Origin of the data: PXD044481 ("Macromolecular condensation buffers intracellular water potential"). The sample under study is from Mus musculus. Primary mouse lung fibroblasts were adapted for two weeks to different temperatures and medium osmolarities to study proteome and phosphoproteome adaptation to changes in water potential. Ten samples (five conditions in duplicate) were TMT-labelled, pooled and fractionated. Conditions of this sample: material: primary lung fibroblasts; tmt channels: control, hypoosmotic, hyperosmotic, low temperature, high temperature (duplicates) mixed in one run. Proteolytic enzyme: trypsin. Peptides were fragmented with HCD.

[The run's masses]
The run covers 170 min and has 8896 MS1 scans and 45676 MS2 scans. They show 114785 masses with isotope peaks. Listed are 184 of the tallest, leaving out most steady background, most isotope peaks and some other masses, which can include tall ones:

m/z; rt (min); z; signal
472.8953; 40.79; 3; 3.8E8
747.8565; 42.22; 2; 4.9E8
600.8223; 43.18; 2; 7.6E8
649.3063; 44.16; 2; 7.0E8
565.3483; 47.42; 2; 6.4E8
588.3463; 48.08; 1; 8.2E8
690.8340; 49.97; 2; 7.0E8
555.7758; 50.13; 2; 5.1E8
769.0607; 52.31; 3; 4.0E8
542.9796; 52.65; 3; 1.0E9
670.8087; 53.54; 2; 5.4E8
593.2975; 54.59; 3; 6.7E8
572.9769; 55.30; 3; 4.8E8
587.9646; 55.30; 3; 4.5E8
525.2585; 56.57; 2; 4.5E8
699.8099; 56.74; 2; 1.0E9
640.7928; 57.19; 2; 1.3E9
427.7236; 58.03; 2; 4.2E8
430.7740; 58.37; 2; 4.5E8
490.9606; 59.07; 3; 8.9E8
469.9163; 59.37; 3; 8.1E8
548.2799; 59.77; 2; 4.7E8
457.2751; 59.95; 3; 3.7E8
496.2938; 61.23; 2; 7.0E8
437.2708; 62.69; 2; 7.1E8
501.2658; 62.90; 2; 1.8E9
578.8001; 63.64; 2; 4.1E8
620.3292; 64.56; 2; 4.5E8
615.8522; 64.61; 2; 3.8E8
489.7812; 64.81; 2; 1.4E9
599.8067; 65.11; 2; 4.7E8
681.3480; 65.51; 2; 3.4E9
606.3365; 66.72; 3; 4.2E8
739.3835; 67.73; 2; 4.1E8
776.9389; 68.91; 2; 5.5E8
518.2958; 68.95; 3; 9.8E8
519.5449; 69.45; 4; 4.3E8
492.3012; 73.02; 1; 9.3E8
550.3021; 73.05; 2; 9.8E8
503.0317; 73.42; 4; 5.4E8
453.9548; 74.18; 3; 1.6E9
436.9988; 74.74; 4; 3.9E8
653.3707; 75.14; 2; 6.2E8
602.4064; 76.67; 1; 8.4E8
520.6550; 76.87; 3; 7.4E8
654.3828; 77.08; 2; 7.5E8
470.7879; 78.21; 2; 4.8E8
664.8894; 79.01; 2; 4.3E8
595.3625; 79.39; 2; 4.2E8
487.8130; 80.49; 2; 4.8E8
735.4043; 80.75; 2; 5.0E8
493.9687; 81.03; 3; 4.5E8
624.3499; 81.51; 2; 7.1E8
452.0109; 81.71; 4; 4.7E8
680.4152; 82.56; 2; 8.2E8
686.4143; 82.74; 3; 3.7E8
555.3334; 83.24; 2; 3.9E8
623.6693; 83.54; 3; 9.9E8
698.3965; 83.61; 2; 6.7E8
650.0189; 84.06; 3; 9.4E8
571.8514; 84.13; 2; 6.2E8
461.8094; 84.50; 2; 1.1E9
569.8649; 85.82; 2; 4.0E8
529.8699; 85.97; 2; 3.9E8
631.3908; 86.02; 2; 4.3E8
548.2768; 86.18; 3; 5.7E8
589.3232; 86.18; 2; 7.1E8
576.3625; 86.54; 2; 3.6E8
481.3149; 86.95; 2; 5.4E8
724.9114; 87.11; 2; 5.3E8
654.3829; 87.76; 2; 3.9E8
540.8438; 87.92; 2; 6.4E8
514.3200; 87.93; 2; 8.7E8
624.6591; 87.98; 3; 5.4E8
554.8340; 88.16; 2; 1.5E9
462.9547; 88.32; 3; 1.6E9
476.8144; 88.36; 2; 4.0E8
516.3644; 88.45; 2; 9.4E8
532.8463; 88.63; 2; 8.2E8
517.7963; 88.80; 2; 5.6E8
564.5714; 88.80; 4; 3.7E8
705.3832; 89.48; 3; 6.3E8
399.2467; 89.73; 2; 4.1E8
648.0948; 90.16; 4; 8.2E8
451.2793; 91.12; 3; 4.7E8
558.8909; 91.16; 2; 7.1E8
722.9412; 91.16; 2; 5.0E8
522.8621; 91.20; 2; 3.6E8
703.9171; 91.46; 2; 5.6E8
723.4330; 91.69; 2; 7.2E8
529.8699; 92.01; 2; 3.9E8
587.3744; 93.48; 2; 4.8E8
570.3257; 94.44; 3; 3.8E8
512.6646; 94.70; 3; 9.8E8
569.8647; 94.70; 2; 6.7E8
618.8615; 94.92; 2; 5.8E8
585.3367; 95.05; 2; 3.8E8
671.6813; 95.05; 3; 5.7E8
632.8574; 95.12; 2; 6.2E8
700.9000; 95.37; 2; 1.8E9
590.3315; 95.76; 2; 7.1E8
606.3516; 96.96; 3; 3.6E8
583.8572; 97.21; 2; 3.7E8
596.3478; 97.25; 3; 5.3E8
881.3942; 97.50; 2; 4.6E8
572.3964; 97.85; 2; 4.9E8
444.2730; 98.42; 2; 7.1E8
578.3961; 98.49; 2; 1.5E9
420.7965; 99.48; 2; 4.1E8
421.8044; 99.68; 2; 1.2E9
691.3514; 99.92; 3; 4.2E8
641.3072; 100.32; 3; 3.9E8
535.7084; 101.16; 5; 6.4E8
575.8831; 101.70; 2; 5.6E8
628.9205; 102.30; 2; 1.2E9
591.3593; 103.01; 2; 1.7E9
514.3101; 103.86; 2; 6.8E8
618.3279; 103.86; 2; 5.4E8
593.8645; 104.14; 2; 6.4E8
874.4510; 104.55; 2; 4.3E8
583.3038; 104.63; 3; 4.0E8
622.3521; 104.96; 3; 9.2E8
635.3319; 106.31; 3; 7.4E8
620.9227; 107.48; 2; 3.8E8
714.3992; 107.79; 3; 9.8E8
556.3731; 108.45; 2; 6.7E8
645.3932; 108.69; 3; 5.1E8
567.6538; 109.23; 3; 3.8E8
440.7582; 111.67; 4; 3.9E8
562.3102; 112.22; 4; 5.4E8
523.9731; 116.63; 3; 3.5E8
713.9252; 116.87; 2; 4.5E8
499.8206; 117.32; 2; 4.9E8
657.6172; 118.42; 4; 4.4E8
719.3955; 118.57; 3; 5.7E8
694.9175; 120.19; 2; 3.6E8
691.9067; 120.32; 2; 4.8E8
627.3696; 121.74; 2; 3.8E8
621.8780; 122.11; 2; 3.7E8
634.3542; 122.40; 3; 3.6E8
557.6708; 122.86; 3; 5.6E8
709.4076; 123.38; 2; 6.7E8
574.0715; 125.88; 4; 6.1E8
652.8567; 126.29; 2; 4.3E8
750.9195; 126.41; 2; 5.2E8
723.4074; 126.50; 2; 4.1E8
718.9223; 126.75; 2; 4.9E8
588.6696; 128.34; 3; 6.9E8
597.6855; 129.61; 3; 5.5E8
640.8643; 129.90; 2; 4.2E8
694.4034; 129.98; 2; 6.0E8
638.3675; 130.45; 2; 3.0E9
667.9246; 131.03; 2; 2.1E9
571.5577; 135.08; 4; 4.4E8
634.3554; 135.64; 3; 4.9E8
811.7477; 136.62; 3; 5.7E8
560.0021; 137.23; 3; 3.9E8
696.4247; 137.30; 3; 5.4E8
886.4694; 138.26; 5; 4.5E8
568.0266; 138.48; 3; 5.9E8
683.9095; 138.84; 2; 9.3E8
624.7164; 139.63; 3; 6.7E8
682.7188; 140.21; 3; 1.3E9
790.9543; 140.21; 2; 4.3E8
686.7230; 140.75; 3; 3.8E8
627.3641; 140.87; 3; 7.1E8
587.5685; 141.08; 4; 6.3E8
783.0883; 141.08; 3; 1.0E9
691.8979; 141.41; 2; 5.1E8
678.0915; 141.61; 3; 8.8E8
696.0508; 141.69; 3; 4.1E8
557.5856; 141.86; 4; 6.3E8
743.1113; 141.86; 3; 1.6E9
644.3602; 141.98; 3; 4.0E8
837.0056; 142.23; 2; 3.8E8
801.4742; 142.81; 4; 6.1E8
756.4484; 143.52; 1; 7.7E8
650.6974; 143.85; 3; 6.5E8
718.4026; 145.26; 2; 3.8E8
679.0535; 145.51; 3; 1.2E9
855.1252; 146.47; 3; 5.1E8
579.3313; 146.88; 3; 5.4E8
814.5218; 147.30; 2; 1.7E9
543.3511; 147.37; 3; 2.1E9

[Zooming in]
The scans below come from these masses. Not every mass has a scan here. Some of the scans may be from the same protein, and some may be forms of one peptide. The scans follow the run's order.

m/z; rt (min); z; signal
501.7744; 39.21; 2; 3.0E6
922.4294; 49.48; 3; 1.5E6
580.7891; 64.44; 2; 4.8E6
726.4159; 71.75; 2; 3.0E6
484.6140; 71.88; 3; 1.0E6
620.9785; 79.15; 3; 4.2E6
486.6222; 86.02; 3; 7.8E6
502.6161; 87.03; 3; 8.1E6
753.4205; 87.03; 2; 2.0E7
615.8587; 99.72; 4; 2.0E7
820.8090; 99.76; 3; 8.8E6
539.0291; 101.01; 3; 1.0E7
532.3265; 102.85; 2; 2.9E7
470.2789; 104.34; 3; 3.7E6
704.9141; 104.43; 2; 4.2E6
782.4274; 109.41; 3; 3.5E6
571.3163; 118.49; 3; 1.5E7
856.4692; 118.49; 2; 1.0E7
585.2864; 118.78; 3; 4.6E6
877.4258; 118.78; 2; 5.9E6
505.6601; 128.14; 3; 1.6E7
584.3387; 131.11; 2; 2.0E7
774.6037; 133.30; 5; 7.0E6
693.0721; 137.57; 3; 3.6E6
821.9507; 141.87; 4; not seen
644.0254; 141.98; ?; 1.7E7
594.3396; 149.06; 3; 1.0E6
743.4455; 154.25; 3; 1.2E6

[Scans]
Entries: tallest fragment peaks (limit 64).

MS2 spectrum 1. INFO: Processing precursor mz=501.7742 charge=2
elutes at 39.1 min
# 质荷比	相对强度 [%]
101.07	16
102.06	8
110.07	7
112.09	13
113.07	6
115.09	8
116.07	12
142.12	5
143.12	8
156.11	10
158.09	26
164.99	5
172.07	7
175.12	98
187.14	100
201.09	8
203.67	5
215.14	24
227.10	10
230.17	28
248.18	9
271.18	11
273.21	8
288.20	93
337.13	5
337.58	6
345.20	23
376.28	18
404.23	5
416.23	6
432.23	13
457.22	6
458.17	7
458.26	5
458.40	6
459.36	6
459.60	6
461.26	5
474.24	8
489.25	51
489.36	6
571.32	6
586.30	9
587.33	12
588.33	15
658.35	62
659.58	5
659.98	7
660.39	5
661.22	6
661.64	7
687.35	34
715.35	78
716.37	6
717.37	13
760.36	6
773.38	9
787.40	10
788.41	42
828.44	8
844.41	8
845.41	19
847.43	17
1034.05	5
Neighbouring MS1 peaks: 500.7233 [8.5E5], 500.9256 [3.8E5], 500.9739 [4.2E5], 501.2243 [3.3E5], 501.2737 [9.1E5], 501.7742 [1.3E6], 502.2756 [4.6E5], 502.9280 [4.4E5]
Assignment: (+229.16)-DSGPELR
Certainty: 0.99
Source protein: Signal-induced proliferation-associated protein 1 (Sipa1, P46062) (or a close relative)
Matched peaks:
102.06  Imm-E
112.09  Imm-R-NH3
158.09  y1-NH3
175.12  y1
227.10  internal-PE
230.17  cleaved tag
271.18  y2-NH3
288.20  y2
345.20  b1
404.23  a2
432.23  b2
461.26  a3
489.25  b3
571.32  y5
586.30  b4
658.35  y6
687.35  a5
715.35  b5
828.44  b6

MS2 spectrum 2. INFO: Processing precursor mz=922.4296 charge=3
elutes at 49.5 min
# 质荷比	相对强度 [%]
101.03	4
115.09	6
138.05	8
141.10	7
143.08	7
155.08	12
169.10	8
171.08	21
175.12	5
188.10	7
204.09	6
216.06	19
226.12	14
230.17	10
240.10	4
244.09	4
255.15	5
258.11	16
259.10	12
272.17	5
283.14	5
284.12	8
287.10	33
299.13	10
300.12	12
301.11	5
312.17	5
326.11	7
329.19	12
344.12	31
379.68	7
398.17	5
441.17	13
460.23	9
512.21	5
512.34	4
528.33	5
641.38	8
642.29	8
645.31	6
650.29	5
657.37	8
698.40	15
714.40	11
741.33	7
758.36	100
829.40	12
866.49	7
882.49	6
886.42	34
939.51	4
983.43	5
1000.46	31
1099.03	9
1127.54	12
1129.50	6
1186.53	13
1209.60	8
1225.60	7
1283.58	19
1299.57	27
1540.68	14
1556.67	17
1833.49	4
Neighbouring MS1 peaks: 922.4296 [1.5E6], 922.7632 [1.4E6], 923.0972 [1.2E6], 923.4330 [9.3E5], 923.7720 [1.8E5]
Assignment: (+229.16)-TC(+57.02)GSYC(+57.02)GGRAFSC(+57.02)ISAC(+57.02)GPRPGR isolated at M+2
Certainty: 0.60
Matched peaks:
175.12  y1
230.17  cleaved tag
312.17  y3-NH3
329.19  y3
650.29  b10 2+
1299.57  b10

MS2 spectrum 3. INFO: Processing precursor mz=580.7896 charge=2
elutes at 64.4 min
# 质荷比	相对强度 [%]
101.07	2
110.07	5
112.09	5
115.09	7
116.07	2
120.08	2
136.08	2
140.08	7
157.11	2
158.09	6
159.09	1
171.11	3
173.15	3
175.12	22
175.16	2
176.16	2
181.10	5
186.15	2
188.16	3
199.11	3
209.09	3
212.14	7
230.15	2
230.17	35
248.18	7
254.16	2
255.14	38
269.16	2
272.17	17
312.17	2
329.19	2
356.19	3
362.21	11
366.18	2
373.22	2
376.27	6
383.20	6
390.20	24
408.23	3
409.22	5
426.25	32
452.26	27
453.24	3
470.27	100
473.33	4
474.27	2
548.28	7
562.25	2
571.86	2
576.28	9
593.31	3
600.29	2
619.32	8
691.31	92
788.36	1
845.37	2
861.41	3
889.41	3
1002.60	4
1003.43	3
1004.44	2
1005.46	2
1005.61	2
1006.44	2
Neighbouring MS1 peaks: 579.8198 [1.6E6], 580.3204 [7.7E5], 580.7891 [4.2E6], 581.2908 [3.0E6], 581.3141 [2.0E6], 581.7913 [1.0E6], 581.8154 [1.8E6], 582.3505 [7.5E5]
Assignment: (+229.16)-C(+57.02)WDPTPR
Certainty: 0.99
Source protein: Segment polarity protein dishevelled homolog DVL-1 (Dvl1, P51141)
Matched peaks:
112.09  Imm-R-NH3
157.11  y1-H2O
158.09  y1-NH3
159.09  Imm-W
171.11  internal-PT-CO
175.12  y1
181.10  internal-PT-H2O
199.11  internal-PT
230.17  cleaved tag
254.16  y2-H2O
255.14  y2-NH3
272.17  y2
356.19  y3-NH3
362.21  a1
373.22  y3
390.20  b1
452.26  y4-H2O
453.24  y4-NH3
470.27  y4
548.28  a2
576.28  b2
691.31  b3
788.36  b4
861.41  a5
889.41  b5

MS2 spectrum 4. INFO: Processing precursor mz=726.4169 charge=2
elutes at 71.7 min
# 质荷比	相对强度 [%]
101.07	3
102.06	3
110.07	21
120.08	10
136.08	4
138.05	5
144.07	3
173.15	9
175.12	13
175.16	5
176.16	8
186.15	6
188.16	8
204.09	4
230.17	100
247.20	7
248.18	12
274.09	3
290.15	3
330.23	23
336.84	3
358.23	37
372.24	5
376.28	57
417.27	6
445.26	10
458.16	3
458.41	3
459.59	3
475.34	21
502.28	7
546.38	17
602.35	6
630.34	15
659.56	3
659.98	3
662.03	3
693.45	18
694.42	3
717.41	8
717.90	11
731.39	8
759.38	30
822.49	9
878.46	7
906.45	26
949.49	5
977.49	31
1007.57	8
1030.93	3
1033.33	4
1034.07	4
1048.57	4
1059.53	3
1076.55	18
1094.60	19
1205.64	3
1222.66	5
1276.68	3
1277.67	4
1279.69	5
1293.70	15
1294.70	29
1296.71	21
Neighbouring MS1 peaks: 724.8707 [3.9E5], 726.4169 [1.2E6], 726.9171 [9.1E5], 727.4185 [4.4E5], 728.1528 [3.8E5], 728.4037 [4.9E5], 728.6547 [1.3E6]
Assignment: (+229.16)-QSGQEFAVK(+229.16)
Certainty: 0.99
Source protein: Ribosomal protein S6 kinase alpha-4 (Rps6ka4, Q9Z2B9)
Matched peaks:
101.07  Imm-Q
102.06  Imm-E
120.08  Imm-F
230.17  cleaved tag
330.23  a1
358.23  b1
376.28  y1
417.27  a2
445.26  b2
475.34  y2
502.28  b3
546.38  y3
602.35  a4
630.34  b4
693.45  y4
717.41  prec-H2O 2+
717.90  prec-NH3 2+
731.39  a5
759.38  b5
822.49  y5
878.46  a6
906.45  b6
949.49  a7
977.49  b7
1007.57  y7
1048.57  a8
1059.53  b8-NH3
1076.55  b8
1094.60  y8

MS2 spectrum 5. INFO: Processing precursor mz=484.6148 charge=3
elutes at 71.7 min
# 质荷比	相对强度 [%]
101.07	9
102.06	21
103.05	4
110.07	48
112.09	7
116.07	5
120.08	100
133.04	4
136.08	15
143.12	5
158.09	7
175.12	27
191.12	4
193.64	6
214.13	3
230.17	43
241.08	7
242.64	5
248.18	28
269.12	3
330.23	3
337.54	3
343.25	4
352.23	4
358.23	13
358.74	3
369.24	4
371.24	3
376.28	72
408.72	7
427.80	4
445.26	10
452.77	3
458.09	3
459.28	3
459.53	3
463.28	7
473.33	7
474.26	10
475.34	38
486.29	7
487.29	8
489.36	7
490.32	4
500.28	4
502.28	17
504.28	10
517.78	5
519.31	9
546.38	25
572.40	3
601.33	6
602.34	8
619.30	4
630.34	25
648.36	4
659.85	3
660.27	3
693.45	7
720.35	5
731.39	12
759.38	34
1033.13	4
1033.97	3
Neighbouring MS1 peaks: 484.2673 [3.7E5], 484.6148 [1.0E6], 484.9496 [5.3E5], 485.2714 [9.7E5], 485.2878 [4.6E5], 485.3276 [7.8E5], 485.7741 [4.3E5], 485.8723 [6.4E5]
Same neutral mass as scan 4, in a different charge state and at about the same time. Recurring here: that scan's b2, b3, b4, b5, y1, y2, y3 and y4.
Assignment: (+229.16)-QSGQEFAVK(+229.16)
Certainty: 0.99
Source protein: Ribosomal protein S6 kinase alpha-4 (Rps6ka4, Q9Z2B9)
Matched peaks:
101.07  Imm-Q
102.06  Imm-E
120.08  Imm-F
230.17  cleaved tag
330.23  a1
358.23  b1
376.28  y1
445.26  b2
475.34  y2
502.28  b3
546.38  y3
602.34  a4
630.34  b4
693.45  y4
731.39  a5
759.38  b5

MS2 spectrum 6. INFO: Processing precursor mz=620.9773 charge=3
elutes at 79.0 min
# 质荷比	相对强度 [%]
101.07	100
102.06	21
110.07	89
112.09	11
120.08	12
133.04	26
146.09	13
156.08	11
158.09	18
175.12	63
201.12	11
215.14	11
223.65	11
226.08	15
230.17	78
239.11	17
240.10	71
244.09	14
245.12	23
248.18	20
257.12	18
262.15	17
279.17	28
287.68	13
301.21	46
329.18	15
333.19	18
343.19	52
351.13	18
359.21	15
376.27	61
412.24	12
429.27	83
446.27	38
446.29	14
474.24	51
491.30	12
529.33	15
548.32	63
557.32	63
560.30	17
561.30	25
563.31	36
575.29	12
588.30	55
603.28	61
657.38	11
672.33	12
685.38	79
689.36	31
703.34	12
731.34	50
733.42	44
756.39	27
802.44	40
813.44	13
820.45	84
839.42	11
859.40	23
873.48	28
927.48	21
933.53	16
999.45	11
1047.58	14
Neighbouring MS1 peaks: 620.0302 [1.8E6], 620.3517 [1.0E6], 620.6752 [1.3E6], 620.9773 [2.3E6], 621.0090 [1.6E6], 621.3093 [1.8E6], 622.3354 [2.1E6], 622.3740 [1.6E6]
Assignment: (+229.16)-EDEQQQALQDIASR isolated at M+1
Certainty: 0.90
Alternative assignments: (+229.16)-DGWPAM(+15.99)C(+57.02)IHGDK(+229.16) (confidence 0.05)
Different peptides fit this precursor.
Matched peaks under the best match:
101.07  Imm-Q
102.06  Imm-E
112.09  Imm-R-NH3
158.09  y1-NH3
175.12  y1
230.17  cleaved tag
245.12  y2-NH3
262.15  y2
333.19  y3
359.21  b1
446.27  y4
474.24  b2
561.30  y5
575.29  a3
603.28  b3
672.33  y6-NH3
689.36  y6
703.34  a4
731.34  b4
802.44  y7
859.40  b5
873.48  y8
Probable co-eluting peptide: (+229.16)-AQQQQNLSGLSTLSR/3 at m/z 620.68, with b2 429.27, b3 557.32, y5 563.31, b4 685.38, y7 733.42, b5 813.44, y8 820.45, b6 927.48, y9 933.53, y10 1047.58

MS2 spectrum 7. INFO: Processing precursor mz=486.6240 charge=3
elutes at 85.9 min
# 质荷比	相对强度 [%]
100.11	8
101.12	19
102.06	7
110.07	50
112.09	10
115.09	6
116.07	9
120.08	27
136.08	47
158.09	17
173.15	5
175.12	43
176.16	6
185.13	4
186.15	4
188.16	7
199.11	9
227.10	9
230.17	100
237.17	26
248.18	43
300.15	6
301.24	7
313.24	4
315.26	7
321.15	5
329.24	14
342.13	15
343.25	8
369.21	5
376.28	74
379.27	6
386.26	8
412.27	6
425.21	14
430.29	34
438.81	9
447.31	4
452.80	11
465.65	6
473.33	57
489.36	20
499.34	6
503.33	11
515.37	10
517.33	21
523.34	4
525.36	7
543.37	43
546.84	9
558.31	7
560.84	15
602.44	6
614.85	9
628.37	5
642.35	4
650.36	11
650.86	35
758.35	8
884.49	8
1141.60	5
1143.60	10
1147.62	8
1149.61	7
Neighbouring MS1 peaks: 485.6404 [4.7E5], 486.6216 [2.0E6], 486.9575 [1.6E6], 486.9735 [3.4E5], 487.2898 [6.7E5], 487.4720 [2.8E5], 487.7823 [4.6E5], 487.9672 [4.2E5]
Assignment: (+229.16)-LK(+229.16)GFESYR
Certainty: 0.99
Source protein: Signal-induced proliferation-associated protein 1 (Sipa1, P46062)
Matched peaks:
102.06  Imm-E
112.09  Imm-R-NH3
120.08  Imm-F
136.08  Imm-Y
158.09  y1-NH3
175.12  y1
230.17  cleaved tag
315.26  a1
321.15  y2-NH3
343.25  b1
379.27  b3 2+
425.21  y3
452.80  b4 2+
517.33  b5 2+
558.31  y7 2+
560.84  b6 2+
758.35  y6

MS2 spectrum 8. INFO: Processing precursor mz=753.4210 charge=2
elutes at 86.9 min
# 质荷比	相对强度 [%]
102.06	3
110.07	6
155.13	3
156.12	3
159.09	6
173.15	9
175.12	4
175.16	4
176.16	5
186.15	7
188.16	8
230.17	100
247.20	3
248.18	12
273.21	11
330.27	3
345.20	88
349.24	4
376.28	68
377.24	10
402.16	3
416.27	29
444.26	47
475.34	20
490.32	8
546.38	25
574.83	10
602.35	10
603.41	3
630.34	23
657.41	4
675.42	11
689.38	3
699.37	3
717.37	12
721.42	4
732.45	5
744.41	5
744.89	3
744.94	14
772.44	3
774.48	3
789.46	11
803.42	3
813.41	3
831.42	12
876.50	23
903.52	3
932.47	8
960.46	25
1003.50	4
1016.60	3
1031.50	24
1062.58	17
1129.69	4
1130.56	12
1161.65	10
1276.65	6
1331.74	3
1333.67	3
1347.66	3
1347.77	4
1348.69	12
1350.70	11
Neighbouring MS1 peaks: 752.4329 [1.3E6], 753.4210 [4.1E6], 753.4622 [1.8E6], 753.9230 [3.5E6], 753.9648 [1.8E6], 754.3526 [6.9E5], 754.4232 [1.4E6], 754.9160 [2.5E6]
Assignment: (+229.16)-DVWSNEAVK(+229.16)
Certainty: 0.99
Source protein: UBX domain-containing protein 7 (Ubxn7, Q6P5G6)
Matched peaks:
102.06  Imm-E
159.09  Imm-W
230.17  cleaved tag
345.20  b1
376.28  y1
402.16  internal-SNEA
416.27  a2
444.26  b2
475.34  y2
546.38  y3
602.35  a3
630.34  b3
657.41  y4-H2O
675.42  y4
689.38  a4
699.37  b4-H2O
717.37  b4
744.41  prec-H2O 2+
772.44  y5-NH3
789.46  y5
803.42  a5
813.41  b5-H2O
831.42  b5
876.50  y6
932.47  a6
960.46  b6
1003.50  a7
1031.50  b7
1062.58  y7
1130.56  b8
1161.65  y8
Probable co-eluting peptide: (+229.16)-FLIEQNRK(+229.16)/2 at m/z 753.46, with b2 490.32, b3 603.41, b4 732.45, y4 774.48, y5 903.52, y6 1016.60, y7 1129.69

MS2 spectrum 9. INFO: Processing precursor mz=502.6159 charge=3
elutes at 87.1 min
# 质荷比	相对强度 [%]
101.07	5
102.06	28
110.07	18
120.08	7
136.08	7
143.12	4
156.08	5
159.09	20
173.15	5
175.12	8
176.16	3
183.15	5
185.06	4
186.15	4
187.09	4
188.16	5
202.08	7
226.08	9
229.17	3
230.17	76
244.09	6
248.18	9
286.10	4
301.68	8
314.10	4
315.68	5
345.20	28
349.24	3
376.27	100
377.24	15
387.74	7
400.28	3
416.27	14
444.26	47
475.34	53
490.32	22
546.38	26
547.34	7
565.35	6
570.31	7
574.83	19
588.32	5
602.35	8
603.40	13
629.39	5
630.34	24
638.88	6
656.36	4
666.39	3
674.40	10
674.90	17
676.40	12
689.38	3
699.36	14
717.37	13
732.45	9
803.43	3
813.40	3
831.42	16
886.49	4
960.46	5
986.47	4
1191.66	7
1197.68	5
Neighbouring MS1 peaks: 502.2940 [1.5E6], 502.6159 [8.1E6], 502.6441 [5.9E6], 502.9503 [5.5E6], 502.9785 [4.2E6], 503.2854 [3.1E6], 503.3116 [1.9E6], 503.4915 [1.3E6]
Same neutral mass as scan 8, at another charge and at about the same time. The peaks in common include that scan's b2, b3, b4, b5, b6, y1, y2 and y3.
Assignment: (+229.16)-DVWSNEAVK(+229.16)
Certainty: 0.99
Source protein: UBX domain-containing protein 7 (Ubxn7, Q6P5G6)
Matched peaks:
102.06  Imm-E
159.09  Imm-W
202.08  internal-SN
226.08  internal-NE-H2O
230.17  cleaved tag
244.09  internal-NE
345.20  b1
376.27  y1
416.27  a2
444.26  b2
475.34  y2
546.38  y3
602.35  a3
630.34  b3
689.38  a4
699.36  b4-H2O
717.37  b4
803.43  a5
813.40  b5-H2O
831.42  b5
960.46  b6

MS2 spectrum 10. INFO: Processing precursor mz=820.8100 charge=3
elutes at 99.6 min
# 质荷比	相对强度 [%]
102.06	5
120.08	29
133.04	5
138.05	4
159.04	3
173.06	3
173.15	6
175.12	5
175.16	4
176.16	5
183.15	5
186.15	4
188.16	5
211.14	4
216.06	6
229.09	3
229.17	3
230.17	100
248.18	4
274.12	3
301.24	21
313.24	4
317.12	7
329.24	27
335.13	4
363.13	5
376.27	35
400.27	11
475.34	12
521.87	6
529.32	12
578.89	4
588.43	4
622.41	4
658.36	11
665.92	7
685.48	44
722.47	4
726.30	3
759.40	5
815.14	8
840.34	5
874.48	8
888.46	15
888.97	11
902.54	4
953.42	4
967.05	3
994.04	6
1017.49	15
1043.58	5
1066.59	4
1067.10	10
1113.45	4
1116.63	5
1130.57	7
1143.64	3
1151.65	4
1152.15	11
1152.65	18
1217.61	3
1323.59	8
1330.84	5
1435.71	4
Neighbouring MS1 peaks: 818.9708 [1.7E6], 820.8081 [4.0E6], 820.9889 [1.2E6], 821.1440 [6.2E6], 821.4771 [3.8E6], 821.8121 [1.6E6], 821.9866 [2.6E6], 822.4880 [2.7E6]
Assignment: (+229.16)-VAEETEEISSNK(+229.16)PLVK(+229.16)
Certainty: 0.99
Source protein: Craniofacial development protein 1 (Cfdp1, O88271)
Matched peaks:
102.06  Imm-E
183.15  internal-PL-CO
211.14  internal-PL
230.17  cleaved tag
301.24  a1
329.24  b1
376.27  y1
400.27  b2
475.34  y2
521.87  y5 2+
529.32  b3
578.89  y6 2+
588.43  y3
622.41  y7 2+
658.36  b4
665.92  y8 2+
685.48  y4
722.47  y9 2+
759.40  b5
815.14  prec-NH3 3+
1017.49  b7
1066.59  y15 2+
1067.10  y15 2+ isotope
1130.57  b8
1217.61  b9
1330.84  y8

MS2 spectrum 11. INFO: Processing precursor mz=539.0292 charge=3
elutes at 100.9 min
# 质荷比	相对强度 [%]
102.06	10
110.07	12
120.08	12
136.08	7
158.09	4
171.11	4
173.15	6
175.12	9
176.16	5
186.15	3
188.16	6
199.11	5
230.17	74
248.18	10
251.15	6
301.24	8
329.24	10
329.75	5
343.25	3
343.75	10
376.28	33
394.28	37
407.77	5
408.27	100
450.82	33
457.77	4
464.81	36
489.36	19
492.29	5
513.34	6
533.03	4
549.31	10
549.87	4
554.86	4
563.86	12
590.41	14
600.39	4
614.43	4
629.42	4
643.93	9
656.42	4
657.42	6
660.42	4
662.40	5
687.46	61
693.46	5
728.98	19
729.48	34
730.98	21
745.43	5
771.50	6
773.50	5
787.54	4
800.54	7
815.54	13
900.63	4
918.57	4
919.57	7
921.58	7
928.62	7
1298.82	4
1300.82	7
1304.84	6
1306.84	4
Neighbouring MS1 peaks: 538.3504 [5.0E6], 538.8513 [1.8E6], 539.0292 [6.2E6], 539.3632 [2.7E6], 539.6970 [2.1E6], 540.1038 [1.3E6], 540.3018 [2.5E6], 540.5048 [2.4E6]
Assignment: (+229.16)-VK(+229.16)ELPTLK(+229.16)
Certainty: 0.99
Source protein: Phosphatidylinositol 5-phosphate 4-kinase type-2 gamma (Pip4k2c, Q91XU3)
Matched peaks:
102.06  Imm-E
171.11  internal-PT-CO
199.11  internal-PT
230.17  cleaved tag
301.24  a1
329.24  b1
343.75  b2 2+
376.28  y1
408.27  b3 2+
464.81  b4 2+
489.36  y2
513.34  b5 2+
533.03  prec-H2O 3+
554.86  b6-H2O 2+
563.86  b6 2+
590.41  y3
600.39  internal-K(+229.16)EL
643.93  y7 2+
687.46  y4
787.54  a3
800.54  y5
815.54  b3
900.63  a4
928.62  b4

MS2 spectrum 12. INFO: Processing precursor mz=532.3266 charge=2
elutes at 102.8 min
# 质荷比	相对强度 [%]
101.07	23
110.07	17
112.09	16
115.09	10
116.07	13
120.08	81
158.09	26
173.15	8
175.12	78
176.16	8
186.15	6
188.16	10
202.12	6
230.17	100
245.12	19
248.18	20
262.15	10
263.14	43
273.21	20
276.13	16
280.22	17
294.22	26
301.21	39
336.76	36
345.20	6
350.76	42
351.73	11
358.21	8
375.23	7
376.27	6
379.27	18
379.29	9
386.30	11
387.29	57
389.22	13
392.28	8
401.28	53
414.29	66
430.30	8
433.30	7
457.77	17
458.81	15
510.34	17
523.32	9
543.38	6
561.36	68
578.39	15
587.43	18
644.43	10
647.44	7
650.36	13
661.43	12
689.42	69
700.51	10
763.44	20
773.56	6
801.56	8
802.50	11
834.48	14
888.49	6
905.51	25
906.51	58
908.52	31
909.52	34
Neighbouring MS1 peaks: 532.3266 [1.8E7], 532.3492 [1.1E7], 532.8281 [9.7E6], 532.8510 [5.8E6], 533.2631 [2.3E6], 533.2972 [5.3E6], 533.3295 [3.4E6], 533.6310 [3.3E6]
Assignment: (+229.16)-ALFQLSR
Certainty: 0.99
Source protein: Protein unc-45 homolog A (Unc45a, Q99KD5)
Matched peaks:
101.07  Imm-Q
112.09  Imm-R-NH3
120.08  Imm-F
158.09  y1-NH3
175.12  y1
230.17  cleaved tag
245.12  y2-NH3
262.15  y2
273.21  a1
301.21  b1
358.21  y3-NH3
375.23  y3
386.30  a2
389.22  internal-LFQ
414.29  b2
523.32  prec-H2O 2+
561.36  b3
650.36  y5
661.43  a4
689.42  b4
763.44  y6
802.50  b5

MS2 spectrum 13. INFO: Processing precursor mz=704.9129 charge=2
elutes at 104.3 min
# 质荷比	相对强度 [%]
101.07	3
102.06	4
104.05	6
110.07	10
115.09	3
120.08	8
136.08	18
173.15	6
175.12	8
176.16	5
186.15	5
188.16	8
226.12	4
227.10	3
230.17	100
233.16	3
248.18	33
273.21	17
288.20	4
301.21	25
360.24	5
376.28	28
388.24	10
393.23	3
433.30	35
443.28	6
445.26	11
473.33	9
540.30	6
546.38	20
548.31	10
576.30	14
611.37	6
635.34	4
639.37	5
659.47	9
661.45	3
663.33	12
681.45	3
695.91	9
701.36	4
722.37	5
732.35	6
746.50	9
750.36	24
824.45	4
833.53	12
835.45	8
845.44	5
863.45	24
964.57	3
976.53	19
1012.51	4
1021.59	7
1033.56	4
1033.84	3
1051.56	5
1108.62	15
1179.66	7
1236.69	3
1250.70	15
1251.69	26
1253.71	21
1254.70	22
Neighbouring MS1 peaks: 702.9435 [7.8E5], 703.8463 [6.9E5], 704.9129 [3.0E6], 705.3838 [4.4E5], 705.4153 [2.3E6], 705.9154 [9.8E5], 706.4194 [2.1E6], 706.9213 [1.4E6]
Assignment: (+229.16)-ASGMSSLLGK(+229.16)
Certainty: 0.99
Source protein: Craniofacial development protein 1 (Cfdp1, O88271)
Matched peaks:
104.05  Imm-M
230.17  cleaved tag
273.21  a1
301.21  b1
360.24  a2
376.28  y1
388.24  b2
433.30  y2
445.26  b3
546.38  y3
548.31  a4
576.30  b4
635.34  a5
659.47  y4
663.33  b5
695.91  prec-H2O 2+
722.37  a6
732.35  b6-H2O
746.50  y5
750.36  b6
833.53  y6
835.45  a7
845.44  b7-H2O
863.45  b7
964.57  y7
976.53  b8
1021.59  y8
1033.56  b9
1108.62  y9

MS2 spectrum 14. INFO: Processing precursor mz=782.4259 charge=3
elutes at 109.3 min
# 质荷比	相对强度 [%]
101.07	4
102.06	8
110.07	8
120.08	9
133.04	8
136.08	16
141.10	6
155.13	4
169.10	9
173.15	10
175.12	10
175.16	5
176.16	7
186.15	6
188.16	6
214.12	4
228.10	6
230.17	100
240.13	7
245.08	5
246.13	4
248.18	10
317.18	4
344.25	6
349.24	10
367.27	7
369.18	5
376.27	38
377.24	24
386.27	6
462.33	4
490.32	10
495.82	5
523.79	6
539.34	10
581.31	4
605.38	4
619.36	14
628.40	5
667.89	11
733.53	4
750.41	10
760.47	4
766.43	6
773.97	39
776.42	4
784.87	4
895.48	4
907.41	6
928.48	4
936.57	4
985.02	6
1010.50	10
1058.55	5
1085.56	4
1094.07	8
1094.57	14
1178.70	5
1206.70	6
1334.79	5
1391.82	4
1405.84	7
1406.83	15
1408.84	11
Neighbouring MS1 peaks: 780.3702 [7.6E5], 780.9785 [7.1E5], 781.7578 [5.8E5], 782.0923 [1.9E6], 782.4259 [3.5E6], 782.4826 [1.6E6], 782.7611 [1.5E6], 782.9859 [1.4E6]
Assignment: (+229.16)-FIEFEDSQEQEK(+229.16)K(+229.16) isolated at M+1
Certainty: 0.90
Matched peaks:
101.07  Imm-Q
102.06  Imm-E
120.08  Imm-F
230.17  cleaved tag
349.24  a1
367.27  y2 2+
376.27  y1
377.24  b1
462.33  a2
490.32  b2
495.82  y4 2+
619.36  b3
667.89  y7 2+
733.53  y2
766.43  b4
776.42  prec-NH3 3+
895.48  b5
1010.50  b6

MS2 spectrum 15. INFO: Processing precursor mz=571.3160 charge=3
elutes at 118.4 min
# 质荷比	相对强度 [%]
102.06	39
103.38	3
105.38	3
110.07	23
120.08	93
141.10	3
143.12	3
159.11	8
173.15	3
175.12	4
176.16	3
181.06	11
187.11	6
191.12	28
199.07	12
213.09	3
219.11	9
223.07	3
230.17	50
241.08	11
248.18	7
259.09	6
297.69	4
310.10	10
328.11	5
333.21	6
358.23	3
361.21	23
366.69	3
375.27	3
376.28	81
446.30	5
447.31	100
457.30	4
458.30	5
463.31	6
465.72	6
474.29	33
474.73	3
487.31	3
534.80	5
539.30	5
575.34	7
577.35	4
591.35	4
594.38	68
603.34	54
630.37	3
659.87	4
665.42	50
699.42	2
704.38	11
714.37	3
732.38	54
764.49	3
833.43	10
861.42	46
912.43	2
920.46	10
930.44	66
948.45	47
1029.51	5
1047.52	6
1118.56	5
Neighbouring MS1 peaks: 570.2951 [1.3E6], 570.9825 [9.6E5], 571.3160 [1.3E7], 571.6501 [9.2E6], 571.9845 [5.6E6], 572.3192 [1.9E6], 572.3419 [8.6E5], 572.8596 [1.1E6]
Assignment: (+229.16)-MLEEESVAFAK(+229.16)
Certainty: 0.99
Source protein: Septin-10 (Septin10, Q8C650)
Matched peaks:
102.06  Imm-E
120.08  Imm-F
159.11  internal-SV-CO
187.11  internal-SV
191.12  internal-AF-CO
219.11  internal-AF
230.17  cleaved tag
241.08  internal-EE-H2O
259.09  internal-EE
297.69  y3 2+
333.21  y4 2+
361.21  b1
376.28  y1
446.30  a2
447.31  y2
474.29  b2
575.34  a3
594.38  y3
603.34  b3
665.42  y4
704.38  a4
714.37  b4-H2O
732.38  b4
764.49  y5
833.43  a5
861.42  b5
920.46  a6
930.44  b6-H2O
948.45  b6
1029.51  b7-H2O
1047.52  b7
1118.56  b8

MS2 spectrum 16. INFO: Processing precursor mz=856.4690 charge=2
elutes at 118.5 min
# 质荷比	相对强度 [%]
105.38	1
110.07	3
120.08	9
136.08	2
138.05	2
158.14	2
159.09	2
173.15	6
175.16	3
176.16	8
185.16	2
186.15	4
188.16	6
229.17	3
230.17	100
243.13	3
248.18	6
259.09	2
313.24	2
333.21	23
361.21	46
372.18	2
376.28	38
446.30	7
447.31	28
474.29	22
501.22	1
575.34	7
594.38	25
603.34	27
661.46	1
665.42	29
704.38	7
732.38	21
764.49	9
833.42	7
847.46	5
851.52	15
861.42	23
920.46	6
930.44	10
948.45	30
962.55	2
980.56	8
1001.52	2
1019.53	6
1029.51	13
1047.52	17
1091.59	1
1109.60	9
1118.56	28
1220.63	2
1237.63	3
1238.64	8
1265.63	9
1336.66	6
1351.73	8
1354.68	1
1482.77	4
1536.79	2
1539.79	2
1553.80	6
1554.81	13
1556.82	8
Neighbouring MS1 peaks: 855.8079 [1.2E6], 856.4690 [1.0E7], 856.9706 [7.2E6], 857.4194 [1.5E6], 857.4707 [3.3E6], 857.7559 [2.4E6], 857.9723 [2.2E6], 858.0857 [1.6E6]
Same neutral mass as scan 15, at another charge and at about the same time. Shared peaks include that scan's b6, b7, b8, y1, y2, y3, y4 and y5.
Assignment: (+229.16)-MLEEESVAFAK(+229.16)
Certainty: 0.99
Source protein: Septin-10 (Septin10, Q8C650)
Matched peaks:
120.08  Imm-F
230.17  cleaved tag
243.13  internal-LE
259.09  internal-EE
333.21  a1
361.21  b1
372.18  internal-LEE
376.28  y1
446.30  a2
447.31  y2
474.29  b2
501.22  internal-LEEE
575.34  a3
594.38  y3
603.34  b3
665.42  y4
704.38  a4
732.38  b4
764.49  y5
833.42  a5
847.46  prec-H2O 2+
851.52  y6
861.42  b5
920.46  a6
930.44  b6-H2O
948.45  b6
962.55  y7-H2O
980.56  y7
1019.53  a7
1029.51  b7-H2O
1047.52  b7
1091.59  y8-H2O
1109.60  y8
1118.56  b8
1220.63  y9-H2O
1237.63  a9
1238.64  y9
1265.63  b9
1336.66  b10
1351.73  y10

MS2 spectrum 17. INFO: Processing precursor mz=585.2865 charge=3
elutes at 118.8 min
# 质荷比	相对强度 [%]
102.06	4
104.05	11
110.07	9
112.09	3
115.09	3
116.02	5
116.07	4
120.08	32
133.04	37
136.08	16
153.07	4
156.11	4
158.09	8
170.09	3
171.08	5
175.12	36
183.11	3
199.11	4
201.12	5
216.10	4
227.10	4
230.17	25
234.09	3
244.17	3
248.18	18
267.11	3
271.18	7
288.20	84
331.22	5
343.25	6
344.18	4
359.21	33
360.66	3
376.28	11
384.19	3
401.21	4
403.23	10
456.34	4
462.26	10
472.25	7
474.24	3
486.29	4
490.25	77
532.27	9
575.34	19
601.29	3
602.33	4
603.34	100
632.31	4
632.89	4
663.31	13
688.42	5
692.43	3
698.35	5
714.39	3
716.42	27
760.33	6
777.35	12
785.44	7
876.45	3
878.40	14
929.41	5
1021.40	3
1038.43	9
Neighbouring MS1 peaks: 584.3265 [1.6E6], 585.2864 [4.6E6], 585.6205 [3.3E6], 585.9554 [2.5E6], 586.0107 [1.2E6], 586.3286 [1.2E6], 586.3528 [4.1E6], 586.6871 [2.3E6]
Assignment: (+229.16)-EMLIC(+57.02)TNMEDLR
Certainty: 0.99
Source protein: Septin-10 (Septin10, Q8C650)
Matched peaks:
102.06  Imm-E
104.05  Imm-M
112.09  Imm-R-NH3
133.04  Imm-C(cam)
158.09  y1-NH3
175.12  y1
216.10  internal-TN
230.17  cleaved tag
271.18  y2-NH3
288.20  y2
331.22  a1
359.21  b1
403.23  y3
462.26  a2
490.25  b2
532.27  y4
575.34  a3
603.34  b3
663.31  y5
688.42  a4
716.42  b4
760.33  y6-NH3
777.35  y6
876.45  b5
878.40  y7
1021.40  y8-NH3
1038.43  y8

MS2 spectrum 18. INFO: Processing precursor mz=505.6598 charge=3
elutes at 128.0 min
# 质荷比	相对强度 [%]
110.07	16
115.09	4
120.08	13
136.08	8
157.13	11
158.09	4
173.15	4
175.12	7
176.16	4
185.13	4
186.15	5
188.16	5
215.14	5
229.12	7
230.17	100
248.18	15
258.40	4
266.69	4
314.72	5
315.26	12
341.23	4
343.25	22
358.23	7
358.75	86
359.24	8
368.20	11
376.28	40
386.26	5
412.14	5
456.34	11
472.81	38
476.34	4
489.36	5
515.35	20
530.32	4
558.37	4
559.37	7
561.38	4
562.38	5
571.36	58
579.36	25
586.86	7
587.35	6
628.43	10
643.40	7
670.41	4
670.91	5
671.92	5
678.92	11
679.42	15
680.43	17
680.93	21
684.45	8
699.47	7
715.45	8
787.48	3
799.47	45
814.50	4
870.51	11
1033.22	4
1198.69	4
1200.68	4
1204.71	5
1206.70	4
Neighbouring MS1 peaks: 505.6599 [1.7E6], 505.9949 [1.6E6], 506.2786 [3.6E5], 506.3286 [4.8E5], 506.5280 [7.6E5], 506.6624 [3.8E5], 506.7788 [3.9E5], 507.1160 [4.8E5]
Assignment: (+229.16)-LLDLDALRK(+229.16)
Certainty: 0.99
Source protein: CAP-Gly domain-containing linker protein 1 (Clip1, Q922J3)
Matched peaks:
157.13  internal-AL-CO
185.13  internal-AL
229.12  internal-LD
230.17  cleaved tag
266.69  y2 2+
314.72  y3-NH3 2+
315.26  a1
341.23  internal-ALR
343.25  b1
358.75  y4 2+
376.28  y1
456.34  b2
472.81  y6 2+
515.35  y2-NH3
530.32  y7 2+
571.36  b3
586.86  y8 2+
628.43  y3-NH3
684.45  b4
699.47  y4-NH3
799.47  b5
814.50  y5-NH3
870.51  b6

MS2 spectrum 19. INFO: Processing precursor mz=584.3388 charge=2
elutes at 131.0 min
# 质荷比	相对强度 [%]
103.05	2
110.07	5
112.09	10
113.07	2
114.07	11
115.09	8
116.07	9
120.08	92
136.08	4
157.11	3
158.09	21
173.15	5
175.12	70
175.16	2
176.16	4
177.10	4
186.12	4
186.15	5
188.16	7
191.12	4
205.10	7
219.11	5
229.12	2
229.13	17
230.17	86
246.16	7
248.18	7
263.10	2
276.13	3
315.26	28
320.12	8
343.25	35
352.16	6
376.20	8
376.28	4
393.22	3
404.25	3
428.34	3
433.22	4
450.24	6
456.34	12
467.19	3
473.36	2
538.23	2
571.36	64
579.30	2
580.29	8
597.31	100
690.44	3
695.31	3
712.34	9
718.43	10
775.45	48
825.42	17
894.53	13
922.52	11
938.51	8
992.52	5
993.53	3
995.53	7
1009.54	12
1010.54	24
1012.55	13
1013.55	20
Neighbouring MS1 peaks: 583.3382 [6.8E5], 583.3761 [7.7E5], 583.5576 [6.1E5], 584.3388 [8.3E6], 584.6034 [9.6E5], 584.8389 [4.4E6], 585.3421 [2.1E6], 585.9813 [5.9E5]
Assignment: (+229.16)-IIDFGFAR
Certainty: 0.99
Source protein: Ribosomal protein S6 kinase alpha-4 (Rps6ka4, Q9Z2B9)
Matched peaks:
112.09  Imm-R-NH3
120.08  Imm-F
157.11  y1-H2O
158.09  y1-NH3
175.12  y1
177.10  internal-FG-CO
191.12  internal-FA-CO
205.10  internal-FG
219.11  internal-FA
229.12  internal-ID
229.13  y2-NH3
230.17  cleaved tag
246.16  y2
263.10  internal-DF
276.13  internal-GFA
315.26  a1
320.12  internal-DFG
343.25  b1
352.16  internal-FGF
376.20  y3-NH3
393.22  y3
428.34  a2
433.22  y4-NH3
450.24  y4
456.34  b2
467.19  internal-DFGF
571.36  b3
580.29  y5-NH3
597.31  y5
690.44  a4
695.31  y6-NH3
712.34  y6
718.43  b4
775.45  b5
825.42  y7
894.53  a6
922.52  b6

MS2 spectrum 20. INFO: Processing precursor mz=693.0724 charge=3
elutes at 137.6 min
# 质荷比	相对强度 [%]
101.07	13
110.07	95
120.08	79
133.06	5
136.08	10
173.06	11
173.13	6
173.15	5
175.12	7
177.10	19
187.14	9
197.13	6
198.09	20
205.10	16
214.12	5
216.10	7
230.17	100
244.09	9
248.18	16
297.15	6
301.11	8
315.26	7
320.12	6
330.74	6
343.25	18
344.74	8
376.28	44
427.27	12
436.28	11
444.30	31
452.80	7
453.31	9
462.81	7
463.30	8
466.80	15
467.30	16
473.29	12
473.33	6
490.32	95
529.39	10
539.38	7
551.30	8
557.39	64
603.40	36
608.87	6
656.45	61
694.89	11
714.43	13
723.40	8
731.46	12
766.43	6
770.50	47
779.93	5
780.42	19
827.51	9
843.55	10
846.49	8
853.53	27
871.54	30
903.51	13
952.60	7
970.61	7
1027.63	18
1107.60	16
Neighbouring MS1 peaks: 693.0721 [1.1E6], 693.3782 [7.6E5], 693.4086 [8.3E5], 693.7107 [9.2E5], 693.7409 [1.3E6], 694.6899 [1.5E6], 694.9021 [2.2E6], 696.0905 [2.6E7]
Assignment: (+229.16)-LTIVNTVGFGDQINK(+229.16)
Certainty: 0.99
Source protein: Septin-10 (Septin10, Q8C650)
Matched peaks:
101.07  Imm-Q
120.08  Imm-F
173.06  internal-GD
177.10  internal-GF-CO
198.09  internal-NT-H2O
205.10  internal-GF
214.12  internal-VN
216.10  internal-NT
230.17  cleaved tag
244.09  internal-DQ
301.11  internal-GDQ
315.26  a1
320.12  internal-FGD
343.25  b1
376.28  y1
444.30  b2
473.29  y2-NH3
490.32  y2
529.39  a3
539.38  b3-H2O
557.39  b3
603.40  y3
656.45  b4
714.43  y4-NH3
731.46  y4
770.50  b5
843.55  a6
846.49  y5
853.53  b6-H2O
871.54  b6
903.51  y6
952.60  b7-H2O
970.61  b7
1027.63  b8
1107.60  y8

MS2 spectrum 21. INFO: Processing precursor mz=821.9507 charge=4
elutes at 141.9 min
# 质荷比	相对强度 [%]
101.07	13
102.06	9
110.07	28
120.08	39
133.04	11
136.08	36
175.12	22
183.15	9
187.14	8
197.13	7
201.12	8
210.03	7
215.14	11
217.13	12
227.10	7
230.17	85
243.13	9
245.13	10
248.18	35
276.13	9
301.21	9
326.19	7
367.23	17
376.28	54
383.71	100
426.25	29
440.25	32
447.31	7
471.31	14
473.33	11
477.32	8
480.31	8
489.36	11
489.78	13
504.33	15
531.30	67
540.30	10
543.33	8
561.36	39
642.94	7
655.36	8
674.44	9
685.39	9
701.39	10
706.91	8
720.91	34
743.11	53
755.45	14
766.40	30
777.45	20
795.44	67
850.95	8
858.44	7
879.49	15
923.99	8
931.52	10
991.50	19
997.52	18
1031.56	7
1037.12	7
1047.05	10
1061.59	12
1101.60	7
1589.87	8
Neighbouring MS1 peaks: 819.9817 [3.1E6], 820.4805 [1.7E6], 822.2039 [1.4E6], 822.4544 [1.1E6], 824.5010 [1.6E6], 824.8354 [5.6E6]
Assignment: (+229.16)-HIGNDIVTIVFQEPGSK(+229.16)PFC(+57.02)PTTIR
Certainty: 0.99
Source protein: Signal-induced proliferation-associated protein 1 (Sipa1, P46062)
Matched peaks:
101.07  Imm-Q
102.06  Imm-E
110.07  Imm-H
120.08  Imm-F
133.04  Imm-C(cam)
175.12  y1
187.14  internal-TI-CO
197.13  internal-TI-H2O
201.12  internal-VT
215.14  internal-TI
217.13  internal-PF-CO
227.10  internal-EP
230.17  cleaved tag
245.13  internal-PF
276.13  internal-FQ
326.19  b4 2+
367.23  b1
383.71  b5 2+
440.25  b6 2+
480.31  b2
489.78  b7 2+
531.30  b8-H2O 2+
540.30  b8 2+
766.40  b5
795.44  y12 2+
850.95  y13-H2O 2+
879.49  b6
923.99  y14 2+
991.50  y8
997.52  y15 2+
1047.05  y16 2+
1061.59  b8-H2O
1589.87  y12

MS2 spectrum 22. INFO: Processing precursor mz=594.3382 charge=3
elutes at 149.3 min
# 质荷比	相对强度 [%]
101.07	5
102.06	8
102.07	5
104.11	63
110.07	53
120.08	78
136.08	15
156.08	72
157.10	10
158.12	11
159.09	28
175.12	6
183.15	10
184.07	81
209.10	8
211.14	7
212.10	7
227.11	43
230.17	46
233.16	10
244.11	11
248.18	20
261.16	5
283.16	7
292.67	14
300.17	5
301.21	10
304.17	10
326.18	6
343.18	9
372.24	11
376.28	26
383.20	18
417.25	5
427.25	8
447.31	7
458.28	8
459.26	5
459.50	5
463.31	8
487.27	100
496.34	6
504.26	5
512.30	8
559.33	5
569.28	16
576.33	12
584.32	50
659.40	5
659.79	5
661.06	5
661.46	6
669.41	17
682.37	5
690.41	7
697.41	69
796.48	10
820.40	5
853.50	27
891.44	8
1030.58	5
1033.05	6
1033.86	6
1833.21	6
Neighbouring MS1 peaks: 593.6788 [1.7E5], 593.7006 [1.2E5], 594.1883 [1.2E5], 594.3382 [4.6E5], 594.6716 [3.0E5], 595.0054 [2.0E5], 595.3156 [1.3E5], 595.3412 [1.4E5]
Assignment: (+229.16)-AADPLVGVFLWGVAH
Certainty: 0.99
Source protein: Phosphatidylinositol 5-phosphate 4-kinase type-2 gamma (Pip4k2c, Q91XU3)
Matched peaks:
110.07  Imm-H
120.08  Imm-F
156.08  y1
157.10  internal-VG
159.09  Imm-W
183.15  internal-PL-CO
209.10  y2-H2O
211.14  internal-PL
227.11  y2
230.17  cleaved tag
233.16  internal-FL-CO
244.11  internal-WG
261.16  internal-FL
300.17  internal-LW
301.21  b1
304.17  internal-GVF
326.18  y3
343.18  internal-WGV
372.24  b2
383.20  y4
417.25  internal-GVFL
487.27  b3
504.26  internal-FLWG
569.28  y5
584.32  b4
669.41  a5
682.37  y6
697.41  b5
796.48  b6
853.50  b7

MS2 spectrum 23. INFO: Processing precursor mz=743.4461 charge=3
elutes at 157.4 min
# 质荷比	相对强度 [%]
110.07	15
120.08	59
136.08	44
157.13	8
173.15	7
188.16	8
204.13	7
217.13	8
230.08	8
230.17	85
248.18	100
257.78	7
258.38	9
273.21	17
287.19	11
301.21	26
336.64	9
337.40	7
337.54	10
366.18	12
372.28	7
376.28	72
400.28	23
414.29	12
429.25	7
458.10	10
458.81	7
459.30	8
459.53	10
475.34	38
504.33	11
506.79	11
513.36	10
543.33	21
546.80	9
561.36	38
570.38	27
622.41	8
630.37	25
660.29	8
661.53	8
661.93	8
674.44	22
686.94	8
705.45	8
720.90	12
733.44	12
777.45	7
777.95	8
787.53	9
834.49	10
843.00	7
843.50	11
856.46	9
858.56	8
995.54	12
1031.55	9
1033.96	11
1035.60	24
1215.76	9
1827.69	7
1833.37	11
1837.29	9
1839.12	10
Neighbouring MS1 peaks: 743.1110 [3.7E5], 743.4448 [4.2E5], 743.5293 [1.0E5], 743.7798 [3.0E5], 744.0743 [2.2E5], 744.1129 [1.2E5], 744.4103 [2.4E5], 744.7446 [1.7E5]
Assignment: none found

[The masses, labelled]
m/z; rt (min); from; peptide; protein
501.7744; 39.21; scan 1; (+229.16)-DSGPELR; Sipa1 (or a close relative)
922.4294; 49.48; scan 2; (+229.16)-TC(+57.02)GSYC(+57.02)GGRAFSC(+57.02)ISAC(+57.02)GPRPGR isolated at M+2 (uncertain); -
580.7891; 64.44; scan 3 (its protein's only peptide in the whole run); (+229.16)-C(+57.02)WDPTPR; Dvl1 (rests on one peptide)
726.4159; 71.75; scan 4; (+229.16)-QSGQEFAVK(+229.16); Rps6ka4
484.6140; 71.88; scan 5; (+229.16)-QSGQEFAVK(+229.16); Rps6ka4
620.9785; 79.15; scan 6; (+229.16)-EDEQQQALQDIASR isolated at M+1; -
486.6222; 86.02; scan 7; (+229.16)-LK(+229.16)GFESYR; Sipa1
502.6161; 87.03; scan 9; (+229.16)-DVWSNEAVK(+229.16); Ubxn7
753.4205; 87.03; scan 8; (+229.16)-DVWSNEAVK(+229.16); Ubxn7
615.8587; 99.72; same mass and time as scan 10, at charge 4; (+229.16)-VAEETEEISSNK(+229.16)PLVK(+229.16); Cfdp1
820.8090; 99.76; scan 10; (+229.16)-VAEETEEISSNK(+229.16)PLVK(+229.16); Cfdp1
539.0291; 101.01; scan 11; (+229.16)-VK(+229.16)ELPTLK(+229.16); Pip4k2c
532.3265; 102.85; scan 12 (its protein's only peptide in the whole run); (+229.16)-ALFQLSR; Unc45a (rests on one peptide)
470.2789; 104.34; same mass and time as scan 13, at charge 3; (+229.16)-ASGMSSLLGK(+229.16); Cfdp1
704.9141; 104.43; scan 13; (+229.16)-ASGMSSLLGK(+229.16); Cfdp1
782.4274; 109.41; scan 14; (+229.16)-FIEFEDSQEQEK(+229.16)K(+229.16) isolated at M+1; -
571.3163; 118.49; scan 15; (+229.16)-MLEEESVAFAK(+229.16); Septin10
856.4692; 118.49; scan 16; (+229.16)-MLEEESVAFAK(+229.16); Septin10
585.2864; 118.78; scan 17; (+229.16)-EMLIC(+57.02)TNMEDLR; Septin10
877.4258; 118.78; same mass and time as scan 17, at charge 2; (+229.16)-EMLIC(+57.02)TNMEDLR; Septin10
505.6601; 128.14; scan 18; (+229.16)-LLDLDALRK(+229.16); Clip1
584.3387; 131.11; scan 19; (+229.16)-IIDFGFAR; Rps6ka4
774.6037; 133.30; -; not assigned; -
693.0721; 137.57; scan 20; (+229.16)-LTIVNTVGFGDQINK(+229.16); Septin10
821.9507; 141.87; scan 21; (+229.16)-HIGNDIVTIVFQEPGSK(+229.16)PFC(+57.02)PTTIR; Sipa1
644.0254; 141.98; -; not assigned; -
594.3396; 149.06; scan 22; (+229.16)-AADPLVGVFLWGVAH; Pip4k2c
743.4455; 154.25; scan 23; not assigned; -

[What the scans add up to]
- Scans 1, 7 and 21: 3 peptides of Signal-induced proliferation-associated protein 1 (Sipa1, P46062). These scans cover residues 368-375, 422-446 and 888-894 of its 1037 residues. 1 of the peptides could also come from a close relative.
- Scans 4, 5 and 19: 2 peptides of Ribosomal protein S6 kinase alpha-4 (Rps6ka4, Q9Z2B9). These scans cover residues 432-440 and 549-556 of its 773 residues.
- Scans 10 and 13: 2 peptides of Craniofacial development protein 1 (Cfdp1, O88271). These scans cover residues 131-146 and 217-226 of its 295 residues.
- Scans 11 and 22: 2 peptides of Phosphatidylinositol 5-phosphate 4-kinase type-2 gamma (Pip4k2c, Q91XU3). These scans cover residues 43-57 and 234-241 of its 421 residues.
- Scans 15, 16, 17 and 20: 3 peptides of Septin-10 (Septin10, Q8C650). These scans cover residues 94-108, 273-284 and 385-395 of its 452 residues.